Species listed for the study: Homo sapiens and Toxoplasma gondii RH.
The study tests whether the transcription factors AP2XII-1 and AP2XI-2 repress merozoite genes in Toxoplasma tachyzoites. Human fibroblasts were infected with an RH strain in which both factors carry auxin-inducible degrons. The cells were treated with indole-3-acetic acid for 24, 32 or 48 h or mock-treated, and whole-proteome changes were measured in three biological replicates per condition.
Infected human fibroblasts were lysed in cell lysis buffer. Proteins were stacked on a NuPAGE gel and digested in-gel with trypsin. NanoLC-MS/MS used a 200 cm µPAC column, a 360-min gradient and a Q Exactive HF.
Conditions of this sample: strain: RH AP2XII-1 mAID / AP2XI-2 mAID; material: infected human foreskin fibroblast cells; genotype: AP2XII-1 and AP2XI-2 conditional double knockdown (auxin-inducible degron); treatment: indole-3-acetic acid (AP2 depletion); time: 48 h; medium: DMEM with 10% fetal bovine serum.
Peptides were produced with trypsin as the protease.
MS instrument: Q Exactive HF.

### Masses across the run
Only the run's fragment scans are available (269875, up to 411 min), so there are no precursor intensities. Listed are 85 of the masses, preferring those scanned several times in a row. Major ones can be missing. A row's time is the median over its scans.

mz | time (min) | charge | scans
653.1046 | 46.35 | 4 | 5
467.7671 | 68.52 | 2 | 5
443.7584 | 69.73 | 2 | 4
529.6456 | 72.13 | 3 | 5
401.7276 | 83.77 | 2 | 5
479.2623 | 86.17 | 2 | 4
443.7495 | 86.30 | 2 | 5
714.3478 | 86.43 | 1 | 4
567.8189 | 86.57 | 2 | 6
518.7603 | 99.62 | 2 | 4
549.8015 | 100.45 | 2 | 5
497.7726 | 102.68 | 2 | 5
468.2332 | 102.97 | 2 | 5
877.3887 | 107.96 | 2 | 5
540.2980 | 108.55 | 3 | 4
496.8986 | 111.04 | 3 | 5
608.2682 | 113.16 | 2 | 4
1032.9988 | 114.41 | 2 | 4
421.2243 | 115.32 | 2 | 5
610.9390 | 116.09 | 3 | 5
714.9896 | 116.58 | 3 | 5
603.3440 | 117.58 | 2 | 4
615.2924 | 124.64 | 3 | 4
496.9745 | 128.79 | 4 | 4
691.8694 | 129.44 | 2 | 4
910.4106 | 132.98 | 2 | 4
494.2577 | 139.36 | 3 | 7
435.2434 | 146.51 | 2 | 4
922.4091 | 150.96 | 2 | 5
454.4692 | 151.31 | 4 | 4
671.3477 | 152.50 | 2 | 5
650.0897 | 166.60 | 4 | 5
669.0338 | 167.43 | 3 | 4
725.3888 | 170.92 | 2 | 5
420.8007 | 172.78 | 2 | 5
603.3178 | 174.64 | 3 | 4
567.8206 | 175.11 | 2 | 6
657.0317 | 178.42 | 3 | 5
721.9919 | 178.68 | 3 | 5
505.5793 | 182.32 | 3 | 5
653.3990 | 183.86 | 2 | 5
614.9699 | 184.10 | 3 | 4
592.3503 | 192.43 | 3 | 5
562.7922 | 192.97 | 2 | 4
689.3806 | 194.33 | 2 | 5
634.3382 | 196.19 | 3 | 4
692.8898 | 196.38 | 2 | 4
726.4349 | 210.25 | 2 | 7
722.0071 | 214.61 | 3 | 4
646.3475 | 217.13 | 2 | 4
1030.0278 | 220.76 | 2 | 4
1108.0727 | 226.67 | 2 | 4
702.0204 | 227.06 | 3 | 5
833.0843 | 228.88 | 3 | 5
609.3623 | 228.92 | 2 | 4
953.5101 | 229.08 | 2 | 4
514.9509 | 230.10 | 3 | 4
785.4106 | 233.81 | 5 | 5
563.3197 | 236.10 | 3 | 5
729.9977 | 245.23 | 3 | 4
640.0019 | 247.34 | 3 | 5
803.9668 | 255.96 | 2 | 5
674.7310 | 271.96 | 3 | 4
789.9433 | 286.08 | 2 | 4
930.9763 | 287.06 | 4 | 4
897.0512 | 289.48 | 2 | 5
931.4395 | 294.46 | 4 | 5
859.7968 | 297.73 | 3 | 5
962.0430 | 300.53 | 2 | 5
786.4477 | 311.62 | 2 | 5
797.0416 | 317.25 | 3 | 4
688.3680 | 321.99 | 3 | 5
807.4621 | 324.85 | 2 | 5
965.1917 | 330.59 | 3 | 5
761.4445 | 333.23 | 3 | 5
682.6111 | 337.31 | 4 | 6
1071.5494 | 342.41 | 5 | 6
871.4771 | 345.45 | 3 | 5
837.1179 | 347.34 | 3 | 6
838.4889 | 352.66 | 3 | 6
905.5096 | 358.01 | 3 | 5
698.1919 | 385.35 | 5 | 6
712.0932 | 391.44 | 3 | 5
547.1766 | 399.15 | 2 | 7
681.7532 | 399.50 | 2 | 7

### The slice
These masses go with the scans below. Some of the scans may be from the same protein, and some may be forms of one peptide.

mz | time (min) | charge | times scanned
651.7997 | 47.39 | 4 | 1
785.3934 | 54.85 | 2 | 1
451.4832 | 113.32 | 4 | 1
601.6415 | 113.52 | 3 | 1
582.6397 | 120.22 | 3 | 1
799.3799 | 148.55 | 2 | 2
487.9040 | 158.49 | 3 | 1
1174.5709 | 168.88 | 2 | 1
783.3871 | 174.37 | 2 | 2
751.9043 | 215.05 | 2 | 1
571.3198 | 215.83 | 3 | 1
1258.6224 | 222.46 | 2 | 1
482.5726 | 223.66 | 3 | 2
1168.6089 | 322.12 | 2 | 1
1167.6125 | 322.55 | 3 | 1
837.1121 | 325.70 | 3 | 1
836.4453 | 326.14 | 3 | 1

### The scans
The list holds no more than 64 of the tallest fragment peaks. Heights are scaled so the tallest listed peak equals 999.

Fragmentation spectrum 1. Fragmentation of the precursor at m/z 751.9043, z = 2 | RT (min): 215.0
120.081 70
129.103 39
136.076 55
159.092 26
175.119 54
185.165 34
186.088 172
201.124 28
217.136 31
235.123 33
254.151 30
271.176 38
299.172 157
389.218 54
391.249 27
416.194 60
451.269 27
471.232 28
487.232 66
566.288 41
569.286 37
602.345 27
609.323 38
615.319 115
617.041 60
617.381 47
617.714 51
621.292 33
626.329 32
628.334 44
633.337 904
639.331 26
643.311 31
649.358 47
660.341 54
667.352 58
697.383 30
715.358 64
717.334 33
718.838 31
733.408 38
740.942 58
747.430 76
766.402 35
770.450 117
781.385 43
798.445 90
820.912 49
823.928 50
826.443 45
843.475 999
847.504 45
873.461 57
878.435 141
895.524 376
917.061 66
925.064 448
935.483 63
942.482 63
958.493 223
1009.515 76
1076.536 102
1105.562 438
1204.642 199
Peptide: ANIVFDPLPFGNAK
Confidence: 99%
Assigned peaks: y4+ 389.218, y6+ 633.337, y8+ 843.475, y9+ 958.493, y10+ 1105.562, y11+ 1204.642, b2+ 186.088, b3+ 299.172, b6+ 660.341, y1-H2O+ 129.103, y2-NH3+ 201.124, y8-NH3+ 826.443, b6-NH3+ 643.311, a3+ 271.176, internal-PFGN 416.194, internal-PFGNA 487.232, internal-PLPFGN 626.329, imm(F) 120.081

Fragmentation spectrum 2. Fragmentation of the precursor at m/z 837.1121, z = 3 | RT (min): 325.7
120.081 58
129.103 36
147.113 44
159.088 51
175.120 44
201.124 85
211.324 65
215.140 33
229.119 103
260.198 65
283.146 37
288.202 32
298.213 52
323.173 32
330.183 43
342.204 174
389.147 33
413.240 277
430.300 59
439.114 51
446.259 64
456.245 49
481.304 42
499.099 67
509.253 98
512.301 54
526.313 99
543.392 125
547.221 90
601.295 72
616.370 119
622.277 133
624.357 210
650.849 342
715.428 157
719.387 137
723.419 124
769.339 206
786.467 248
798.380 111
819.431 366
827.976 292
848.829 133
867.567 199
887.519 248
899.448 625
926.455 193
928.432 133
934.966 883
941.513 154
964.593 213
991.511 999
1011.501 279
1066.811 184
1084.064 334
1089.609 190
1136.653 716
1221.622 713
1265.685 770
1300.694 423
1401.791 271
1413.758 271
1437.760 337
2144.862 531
Peptide: DILAILAC(cam)AETAEGDKLVHAVAAR via the M+2 peak
Confidence: 90%
Assigned peaks: y1+ 175.120, y6+ 624.357, y7+ 723.419, y9+ 964.593, y11+ 1136.653, y12+ 1265.685, y14+ 1437.760, y14++ 719.387, y16++ 819.431, y17++ 899.448, y18++ 934.966, y19++ 991.511, b2+ 229.119, b3+ 342.204, b4+ 413.240, b5+ 526.313, b9+ 941.513, y18-NH3++ 926.455, a2+ 201.124, internal-ILA 298.213

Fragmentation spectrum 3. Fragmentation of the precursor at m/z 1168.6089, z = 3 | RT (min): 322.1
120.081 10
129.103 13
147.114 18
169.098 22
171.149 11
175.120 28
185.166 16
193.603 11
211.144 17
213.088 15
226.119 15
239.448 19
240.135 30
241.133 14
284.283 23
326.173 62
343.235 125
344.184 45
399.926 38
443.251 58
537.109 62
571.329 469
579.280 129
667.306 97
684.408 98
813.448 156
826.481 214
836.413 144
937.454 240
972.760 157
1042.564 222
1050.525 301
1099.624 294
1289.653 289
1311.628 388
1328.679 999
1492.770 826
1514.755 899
Peptide: ETLVIGGRPPGNVSDPAALAAWADTVEELPMPVK via the M+3 peak
Confidence: 85%
Lower-ranked matches: ETLVIGGRPPGN(deam)VSDPAALAAWADTVEELPMPVK via the M+2 peak - 5%
Assigned peaks, assuming the first: y1+ 147.114, y3+ 343.235, y5+ 571.329, y6+ 684.408, y7+ 813.448, y12+ 1328.679, y13+ 1514.755, y25++ 1289.653, b3+ 344.184, b4+ 443.251, b8+ 826.481, b15+ 1492.770, y1-H2O+ 129.103, b2-H2O+ 213.088, b3-H2O+ 326.173, internal-PA 169.098, internal-LP 211.144, internal-PAA 240.135

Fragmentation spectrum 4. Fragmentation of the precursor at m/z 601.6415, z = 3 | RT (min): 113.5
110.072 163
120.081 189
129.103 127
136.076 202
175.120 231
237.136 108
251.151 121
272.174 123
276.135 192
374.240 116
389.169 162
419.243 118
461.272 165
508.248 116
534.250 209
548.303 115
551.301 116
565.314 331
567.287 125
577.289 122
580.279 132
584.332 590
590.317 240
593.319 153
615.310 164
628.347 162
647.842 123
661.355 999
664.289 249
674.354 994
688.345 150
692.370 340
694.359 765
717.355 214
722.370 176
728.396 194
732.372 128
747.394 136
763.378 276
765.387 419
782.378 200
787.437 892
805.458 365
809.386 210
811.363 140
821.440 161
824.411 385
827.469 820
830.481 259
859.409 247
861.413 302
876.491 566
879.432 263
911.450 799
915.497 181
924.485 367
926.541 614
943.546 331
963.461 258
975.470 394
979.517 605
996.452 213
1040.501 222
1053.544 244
Peptide: EELHAAVEHLGDDVLR
Confidence: 90%
Assigned peaks: y1+ 175.120, y6+ 674.354, y7+ 787.437, y8+ 924.485, y9+ 1053.544, y12++ 647.842, b5+ 580.279, b8+ 879.432, b7-H2O+ 732.372, b8-H2O+ 861.413, imm(H) 110.072
Looks chimeric with: HVSIQEAESYAESVGAK (3+), giving b2+ 237.136, y5+ 461.272, b5+ 565.314, y6+ 590.317, y7+ 661.355, b6+ 694.359, y9+ 911.450, y10+ 1040.501

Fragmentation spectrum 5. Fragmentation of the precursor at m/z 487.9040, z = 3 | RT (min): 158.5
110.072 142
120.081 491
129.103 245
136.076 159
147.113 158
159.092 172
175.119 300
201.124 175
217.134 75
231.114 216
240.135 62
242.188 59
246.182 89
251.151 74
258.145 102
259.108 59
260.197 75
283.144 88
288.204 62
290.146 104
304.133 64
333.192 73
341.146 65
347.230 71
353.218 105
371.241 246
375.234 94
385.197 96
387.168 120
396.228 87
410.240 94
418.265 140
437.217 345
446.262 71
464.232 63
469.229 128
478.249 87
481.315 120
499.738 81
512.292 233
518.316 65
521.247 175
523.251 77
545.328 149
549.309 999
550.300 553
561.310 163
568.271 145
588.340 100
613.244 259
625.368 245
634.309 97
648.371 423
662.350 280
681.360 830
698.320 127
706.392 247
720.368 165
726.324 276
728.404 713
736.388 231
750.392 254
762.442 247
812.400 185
Peptide: GVDHGM(ox)LWLFDR
Confidence: 99%
Assigned peaks: y1+ 175.119, y2+ 290.146, y3+ 437.217, y4+ 550.300, y5+ 736.388, b6+ 613.244, b7+ 726.324, a2+ 129.103, imm(H) 110.072, imm(F) 120.081, imm(W) 159.092

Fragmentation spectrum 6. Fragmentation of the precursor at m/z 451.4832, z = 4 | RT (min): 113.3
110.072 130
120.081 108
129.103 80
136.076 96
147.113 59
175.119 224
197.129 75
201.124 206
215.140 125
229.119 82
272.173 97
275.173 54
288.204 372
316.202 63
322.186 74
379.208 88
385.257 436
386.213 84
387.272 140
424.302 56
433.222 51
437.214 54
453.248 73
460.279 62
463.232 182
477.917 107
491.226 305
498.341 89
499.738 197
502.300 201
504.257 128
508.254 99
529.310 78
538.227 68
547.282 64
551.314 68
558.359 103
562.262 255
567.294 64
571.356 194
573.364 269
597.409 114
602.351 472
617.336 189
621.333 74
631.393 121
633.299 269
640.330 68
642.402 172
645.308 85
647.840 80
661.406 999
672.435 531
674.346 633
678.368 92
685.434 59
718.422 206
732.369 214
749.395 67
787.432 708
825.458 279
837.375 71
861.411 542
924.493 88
Same neutral mass as scan 4, at another charge and at about the same time. Recurring here: scan 4's y1+, y6+, y7+, y8+ and y12++.
Peptide: EELHAAVEHLGDDVLR
Confidence: 99%
Assigned peaks: y1+ 175.119, y2+ 288.204, y3+ 387.272, y4+ 502.300, y6+ 674.346, y7+ 787.432, y8+ 924.493, y12++ 647.840, y13+++ 477.917, b4-H2O+ 491.226, b5-H2O+ 562.262, b6-H2O+ 633.299, b7-H2O+ 732.369, b8-H2O+ 861.411, b9-H2O++ 499.738, internal-VE-CO 201.124, internal-VE 229.119, internal-LHA 322.186, internal-HAAV 379.208, internal-AVEH 437.214, imm(H) 110.072

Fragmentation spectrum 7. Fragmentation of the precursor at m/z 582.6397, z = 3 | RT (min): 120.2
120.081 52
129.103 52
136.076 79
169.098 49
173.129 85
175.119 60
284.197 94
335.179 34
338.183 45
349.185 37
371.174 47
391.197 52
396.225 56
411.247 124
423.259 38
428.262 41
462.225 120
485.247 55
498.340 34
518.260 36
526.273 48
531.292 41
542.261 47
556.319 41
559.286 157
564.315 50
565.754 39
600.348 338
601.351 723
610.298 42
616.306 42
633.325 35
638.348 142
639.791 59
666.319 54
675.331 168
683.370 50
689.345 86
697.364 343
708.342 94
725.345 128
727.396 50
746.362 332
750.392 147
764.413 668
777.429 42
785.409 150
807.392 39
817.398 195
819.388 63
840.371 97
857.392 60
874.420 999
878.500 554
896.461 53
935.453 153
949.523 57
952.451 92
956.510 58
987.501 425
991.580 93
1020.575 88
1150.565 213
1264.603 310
Peptide: TVPAINYLGAGYDHVR
Confidence: 99%
Assigned peaks: y1+ 175.119, y3+ 411.247, y4+ 526.273, y5+ 689.345, y6+ 746.362, y7+ 817.398, y8+ 874.420, y9+ 987.501, y10+ 1150.565, y11+ 1264.603, y8-NH3+ 857.392, y9-H2O++ 485.247, a2+ 173.129, internal-INY 391.197, internal-PAIN 396.225, internal-PAINY 559.286, imm(Y) 136.076

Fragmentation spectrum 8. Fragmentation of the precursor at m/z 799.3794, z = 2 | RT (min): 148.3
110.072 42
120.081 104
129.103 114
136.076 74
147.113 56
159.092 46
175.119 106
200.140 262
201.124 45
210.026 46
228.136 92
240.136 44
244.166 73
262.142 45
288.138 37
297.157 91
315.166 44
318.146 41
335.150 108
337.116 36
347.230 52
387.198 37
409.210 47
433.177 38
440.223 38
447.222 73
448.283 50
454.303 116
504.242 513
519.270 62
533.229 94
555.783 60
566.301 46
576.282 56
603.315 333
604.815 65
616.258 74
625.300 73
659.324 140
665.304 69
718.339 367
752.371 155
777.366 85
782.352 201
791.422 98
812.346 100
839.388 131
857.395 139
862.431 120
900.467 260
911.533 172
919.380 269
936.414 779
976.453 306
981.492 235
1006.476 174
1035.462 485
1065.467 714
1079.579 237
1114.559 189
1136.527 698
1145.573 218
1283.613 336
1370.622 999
Peptide: NISFTVW(diox)DVGGQDK
Confidence: 90%
Assigned peaks: y1+ 147.113, y2+ 262.142, y4+ 447.222, y5+ 504.242, y6+ 603.315, y7+ 718.339, y8+ 936.414, y9+ 1035.462, y10+ 1136.527, y11+ 1283.613, y12+ 1370.622, b2+ 228.136, b3+ 315.166, y1-H2O+ 129.103, y8-NH3+ 919.380, b3-H2O+ 297.157, a2+ 200.140, internal-IS 201.124, internal-VW(diox) 318.146, imm(F) 120.081, imm(W) 159.092

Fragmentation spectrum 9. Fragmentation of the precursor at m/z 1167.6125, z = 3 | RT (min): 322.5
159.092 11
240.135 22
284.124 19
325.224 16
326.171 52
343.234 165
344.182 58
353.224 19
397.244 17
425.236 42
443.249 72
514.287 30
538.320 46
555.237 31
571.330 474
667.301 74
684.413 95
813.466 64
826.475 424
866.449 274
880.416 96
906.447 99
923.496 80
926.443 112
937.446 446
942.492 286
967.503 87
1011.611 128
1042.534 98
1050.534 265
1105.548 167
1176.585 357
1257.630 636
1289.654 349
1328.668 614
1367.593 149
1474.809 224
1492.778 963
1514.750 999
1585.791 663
Peptide: ETLVIGGRPPGNVSDPAALAAWADTVEELPMPVK
Confidence: 90%
Assigned peaks: y3+ 343.234, y5+ 571.330, y6+ 684.413, y7+ 813.466, y8+ 942.492, y11+ 1257.630, y12+ 1328.668, y13+ 1514.750, y14+ 1585.791, y25++ 1289.654, b3+ 344.182, b4+ 443.249, b8+ 826.475, b15+ 1492.778, b18++ 866.449, y3-H2O+ 325.224, b3-H2O+ 326.171, b4-H2O+ 425.236, b5-H2O+ 538.320, internal-PAA 240.135, internal-DPA 284.124, imm(W) 159.092

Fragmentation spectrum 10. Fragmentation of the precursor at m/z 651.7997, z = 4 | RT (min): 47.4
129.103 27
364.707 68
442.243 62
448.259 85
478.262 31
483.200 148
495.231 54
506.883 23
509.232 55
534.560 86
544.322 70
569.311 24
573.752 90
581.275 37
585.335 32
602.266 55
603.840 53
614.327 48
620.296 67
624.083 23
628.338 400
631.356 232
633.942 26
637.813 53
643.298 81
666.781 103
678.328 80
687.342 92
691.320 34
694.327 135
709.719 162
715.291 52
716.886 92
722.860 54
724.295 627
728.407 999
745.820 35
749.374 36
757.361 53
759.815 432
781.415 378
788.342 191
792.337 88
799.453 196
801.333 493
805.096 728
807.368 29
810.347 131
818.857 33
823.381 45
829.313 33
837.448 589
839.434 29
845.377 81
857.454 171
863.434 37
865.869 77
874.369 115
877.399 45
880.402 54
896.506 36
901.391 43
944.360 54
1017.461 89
Peptide: GRLDHDEGHEGEDATQEPSGVNVR
Confidence: 99%
Assigned peaks: y5+ 544.322, y6+ 631.356, y7+ 728.407, y7++ 364.707, y8+ 857.454, b4+ 442.243, b6+ 694.327, b7+ 823.381, b8+ 880.402, b9+ 1017.461, b9++ 509.232, b10++ 573.752, b11++ 602.266, b12++ 666.781, b13++ 724.295, b13+++ 483.200, b14++ 759.815, b14+++ 506.883, b15++ 810.347, b16++ 874.369, y6-NH3+ 614.327, y8-H2O+ 839.434, b13-H2O++ 715.291, b15-H2O++ 801.333, b16-NH3++ 865.869

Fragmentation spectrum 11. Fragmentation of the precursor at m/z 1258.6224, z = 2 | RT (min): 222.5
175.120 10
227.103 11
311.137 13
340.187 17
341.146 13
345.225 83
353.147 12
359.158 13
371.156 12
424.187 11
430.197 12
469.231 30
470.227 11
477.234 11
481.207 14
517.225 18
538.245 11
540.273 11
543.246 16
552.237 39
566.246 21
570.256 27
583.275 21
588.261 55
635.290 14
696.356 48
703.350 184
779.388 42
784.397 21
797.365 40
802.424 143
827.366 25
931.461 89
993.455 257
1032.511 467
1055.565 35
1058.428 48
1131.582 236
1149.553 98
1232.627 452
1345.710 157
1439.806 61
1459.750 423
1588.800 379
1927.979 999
Peptide: none found

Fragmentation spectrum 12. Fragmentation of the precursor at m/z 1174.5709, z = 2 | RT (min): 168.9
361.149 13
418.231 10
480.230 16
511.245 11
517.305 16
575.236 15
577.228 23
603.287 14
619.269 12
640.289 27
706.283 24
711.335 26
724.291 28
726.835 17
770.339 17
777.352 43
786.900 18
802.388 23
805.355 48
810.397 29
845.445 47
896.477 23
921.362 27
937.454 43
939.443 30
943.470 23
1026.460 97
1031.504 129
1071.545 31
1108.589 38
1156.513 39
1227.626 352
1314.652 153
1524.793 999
Peptide: no reliable match

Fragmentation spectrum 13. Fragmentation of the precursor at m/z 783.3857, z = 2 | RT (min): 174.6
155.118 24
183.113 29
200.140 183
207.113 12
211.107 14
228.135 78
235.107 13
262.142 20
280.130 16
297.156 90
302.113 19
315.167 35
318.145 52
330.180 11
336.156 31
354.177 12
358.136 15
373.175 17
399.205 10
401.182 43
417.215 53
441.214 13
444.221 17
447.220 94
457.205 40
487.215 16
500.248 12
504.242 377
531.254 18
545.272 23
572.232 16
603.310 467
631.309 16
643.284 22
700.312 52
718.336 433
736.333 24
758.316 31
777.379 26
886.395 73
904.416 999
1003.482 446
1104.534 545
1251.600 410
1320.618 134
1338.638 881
Relative to scan 8, the neutral mass is about 31.99 Da lighter. Recurring here: scan 8's b2+, b3+, y2+, y4+, y5+, y6+ and y7+. Moved by the same mass: scan 8's y8+ to 904.416, y9+ to 1003.482, y10+ to 1104.534, y11+ to 1251.600, y12+ to 1338.638.
Peptide: NISFTVWDVGGQDK
Confidence: 99%
Assigned peaks: y2+ 262.142, y4+ 447.220, y5+ 504.242, y6+ 603.310, y7+ 718.336, y8+ 904.416, y9+ 1003.482, y10+ 1104.534, y11+ 1251.600, y12+ 1338.638, b2+ 228.135, b3+ 315.167, y3-NH3+ 373.175, y5-NH3+ 487.215, y12-H2O+ 1320.618, b2-NH3+ 211.107, b3-H2O+ 297.156, b4-H2O+ 444.221, b5-H2O+ 545.272, a2+ 200.140, internal-SF-CO 207.113, internal-SF 235.107, internal-WD 302.113, internal-SFT-H2O 318.145, internal-SFT 336.156, internal-GGQD 358.136, internal-VWD 401.182, internal-VWDV 500.248

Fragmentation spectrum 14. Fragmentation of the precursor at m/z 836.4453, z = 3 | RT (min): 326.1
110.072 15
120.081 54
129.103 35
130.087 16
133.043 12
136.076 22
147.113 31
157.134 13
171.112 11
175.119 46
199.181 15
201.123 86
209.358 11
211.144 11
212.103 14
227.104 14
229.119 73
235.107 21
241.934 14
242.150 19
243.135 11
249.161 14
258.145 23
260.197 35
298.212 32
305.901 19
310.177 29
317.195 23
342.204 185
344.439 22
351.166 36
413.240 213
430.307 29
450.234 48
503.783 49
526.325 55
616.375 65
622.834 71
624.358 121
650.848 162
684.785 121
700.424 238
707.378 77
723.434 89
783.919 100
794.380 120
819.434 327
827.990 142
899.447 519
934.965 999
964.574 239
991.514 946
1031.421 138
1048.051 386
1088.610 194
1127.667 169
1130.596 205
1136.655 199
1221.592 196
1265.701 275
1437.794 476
Peptide: DILAILAC(cam)AETAEGDKLVHAVAAR
Confidence: 90%
Assigned peaks: y1+ 175.119, y3+ 317.195, y6+ 624.358, y7+ 723.434, y11+ 1136.655, y12+ 1265.701, y14+ 1437.794, y15++ 783.919, y16++ 819.434, y17++ 899.447, y18++ 934.965, y19++ 991.514, y20++ 1048.051, b2+ 229.119, b3+ 342.204, b4+ 413.240, b5+ 526.325, a2+ 201.123, internal-AV 171.112, internal-AVA 242.150, internal-ILA 298.212, imm(H) 110.072, imm(C(cam)) 133.043

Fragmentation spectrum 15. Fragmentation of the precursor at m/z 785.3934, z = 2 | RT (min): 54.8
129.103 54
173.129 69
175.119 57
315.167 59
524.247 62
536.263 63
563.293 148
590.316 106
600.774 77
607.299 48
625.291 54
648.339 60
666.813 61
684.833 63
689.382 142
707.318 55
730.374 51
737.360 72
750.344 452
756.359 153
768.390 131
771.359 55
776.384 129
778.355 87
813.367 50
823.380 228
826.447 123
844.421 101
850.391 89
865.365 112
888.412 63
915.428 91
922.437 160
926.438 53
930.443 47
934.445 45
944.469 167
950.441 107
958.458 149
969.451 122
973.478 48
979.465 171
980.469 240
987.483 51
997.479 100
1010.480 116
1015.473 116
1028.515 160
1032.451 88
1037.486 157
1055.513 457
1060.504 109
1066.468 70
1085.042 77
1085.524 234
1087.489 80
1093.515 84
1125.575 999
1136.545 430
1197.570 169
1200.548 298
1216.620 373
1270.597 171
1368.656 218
Peptide: TVNEPAMHVATDVGK via the M+1 peak
Confidence: 99%
Assigned peaks: y6+ 590.316, y7+ 689.382, y8+ 826.447, y10+ 1028.515, y11+ 1125.575, y11++ 563.293, y13+ 1368.656, y13++ 684.833, b3+ 315.167, b9+ 979.465, y1-H2O+ 129.103, b12-NH3++ 625.291, a2+ 173.129, parent-NH3++ 776.384, internal-PAMHV 536.263, internal-PAMHVA 607.299, b9+ iso1 980.469

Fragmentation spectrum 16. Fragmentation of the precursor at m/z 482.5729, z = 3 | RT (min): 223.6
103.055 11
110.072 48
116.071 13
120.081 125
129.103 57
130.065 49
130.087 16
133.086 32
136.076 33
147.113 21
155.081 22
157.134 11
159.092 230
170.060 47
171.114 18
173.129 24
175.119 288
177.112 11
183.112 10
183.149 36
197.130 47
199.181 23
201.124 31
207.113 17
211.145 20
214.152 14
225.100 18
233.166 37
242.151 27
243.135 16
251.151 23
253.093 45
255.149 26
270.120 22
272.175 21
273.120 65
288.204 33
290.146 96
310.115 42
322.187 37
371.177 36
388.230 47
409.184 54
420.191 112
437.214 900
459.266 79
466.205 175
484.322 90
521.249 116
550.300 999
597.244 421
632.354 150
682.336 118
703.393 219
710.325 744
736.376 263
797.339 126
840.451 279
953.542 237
Against scan 5, this peptide measures about 15.99 Da lighter. Recurring here: scan 5's y1+, y2+, y3+, y4+ and y5+. Moved by the same mass: scan 5's b6+ to 597.244, b7+ to 710.325.
Peptide: GVDHGMLWLFDR
Confidence: 99%
Assigned peaks: y1+ 175.119, y2+ 290.146, y3+ 437.214, y4+ 550.300, y5+ 736.376, b4+ 409.184, b5+ 466.205, b6+ 597.244, b7+ 710.325, y2-NH3+ 273.120, y3-NH3+ 420.191, a2+ 129.103, a7+ 682.336, internal-DH-CO 225.100, internal-DH 253.093, internal-DHG 310.115, imm(H) 110.072, imm(F) 120.081, imm(W) 159.092

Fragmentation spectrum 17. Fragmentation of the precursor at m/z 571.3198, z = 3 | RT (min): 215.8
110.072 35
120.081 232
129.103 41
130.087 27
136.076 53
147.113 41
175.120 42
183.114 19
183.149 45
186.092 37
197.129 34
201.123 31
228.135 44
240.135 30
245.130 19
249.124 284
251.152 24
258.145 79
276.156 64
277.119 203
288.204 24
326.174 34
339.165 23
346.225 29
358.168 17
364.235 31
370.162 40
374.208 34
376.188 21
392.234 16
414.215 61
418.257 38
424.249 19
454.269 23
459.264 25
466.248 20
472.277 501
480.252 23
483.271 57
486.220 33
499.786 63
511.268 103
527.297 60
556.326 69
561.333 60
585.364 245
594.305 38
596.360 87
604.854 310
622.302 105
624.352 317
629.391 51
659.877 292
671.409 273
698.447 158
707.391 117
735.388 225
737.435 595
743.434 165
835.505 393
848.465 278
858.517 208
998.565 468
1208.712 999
Peptide: FEVQPLYHLLPVEK
Confidence: 99%
Assigned peaks: y1+ 147.113, y2+ 276.156, y4+ 472.277, y5+ 585.364, y6+ 698.447, y7+ 835.505, y7++ 418.257, y8+ 998.565, y8++ 499.786, y9++ 556.326, y10+ 1208.712, y10++ 604.854, b2+ 277.119, b3+ 376.188, y1-H2O+ 129.103, y1-NH3+ 130.087, y2-H2O+ 258.145, y4-H2O+ 454.269, y11-H2O++ 659.877, a2+ 249.124, internal-PV 197.129, internal-VQ 228.135, internal-HL 251.152, internal-PVE 326.174, internal-HLL 364.235, internal-PLY 374.208, internal-LYH 414.215, internal-PLYH 511.268, internal-LYHL 527.297, internal-PLYHL 624.352, internal-PLYHLL 737.435, imm(H) 110.072, imm(F) 120.081, imm(Y) 136.076

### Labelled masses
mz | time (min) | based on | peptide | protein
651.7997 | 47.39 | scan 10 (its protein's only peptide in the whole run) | GRLDHDEGHEGEDATQEPSGVNVR | Family A protein (A0A7J6JW23) (rests on one peptide)
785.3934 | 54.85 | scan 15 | TVNEPAMHVATDVGK via the M+1 peak | PLP1
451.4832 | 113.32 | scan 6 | EELHAAVEHLGDDVLR | Gamma interferon inducible lysosomal thiol reductase (GILT) protein (A0A7J6KBU2)
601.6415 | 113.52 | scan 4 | EELHAAVEHLGDDVLR | Gamma interferon inducible lysosomal thiol reductase (GILT) protein (A0A7J6KBU2)
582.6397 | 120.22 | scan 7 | TVPAINYLGAGYDHVR | PLP1
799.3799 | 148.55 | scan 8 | NISFTVW(diox)DVGGQDK | ARF1 (or a close relative)
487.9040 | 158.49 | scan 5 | GVDHGM(ox)LWLFDR | PLP1
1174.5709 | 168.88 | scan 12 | unknown | -
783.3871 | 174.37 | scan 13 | NISFTVWDVGGQDK | ARF1 (or a close relative)
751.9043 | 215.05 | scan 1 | ANIVFDPLPFGNAK | Gamma interferon inducible lysosomal thiol reductase (GILT) protein (A0A7J6KBU2)
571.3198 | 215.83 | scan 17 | FEVQPLYHLLPVEK | PLP1
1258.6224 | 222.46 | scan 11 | unknown | -
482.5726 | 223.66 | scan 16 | GVDHGMLWLFDR | PLP1
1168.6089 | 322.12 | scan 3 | ETLVIGGRPPGNVSDPAALAAWADTVEELPMPVK via the M+3 peak | PLP1
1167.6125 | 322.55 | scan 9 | ETLVIGGRPPGNVSDPAALAAWADTVEELPMPVK | PLP1
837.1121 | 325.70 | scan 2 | DILAILAC(cam)AETAEGDKLVHAVAAR via the M+2 peak | Gamma interferon inducible lysosomal thiol reductase (GILT) protein (A0A7J6KBU2)
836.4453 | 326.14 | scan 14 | DILAILAC(cam)AETAEGDKLVHAVAAR | Gamma interferon inducible lysosomal thiol reductase (GILT) protein (A0A7J6KBU2)

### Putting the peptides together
- Scans 1, 2, 4, 6 and 14: 3 peptides of Gamma interferon inducible lysosomal thiol reductase (GILT) protein (TGRH88_015610, A0A7J6KBU2, Toxoplasma gondii). These scans cover residues 54-69, 71-84 and 268-291 of its 379 residues.
- Scans 3, 5, 7, 9, 15, 16 and 17: 5 peptides of Perforin-like protein 1 (PLP1, V5BCL0, Toxoplasma gondii). These scans cover residues 473-488, 744-791, 1060-1071 and 1082-1096 of its 1161 residues.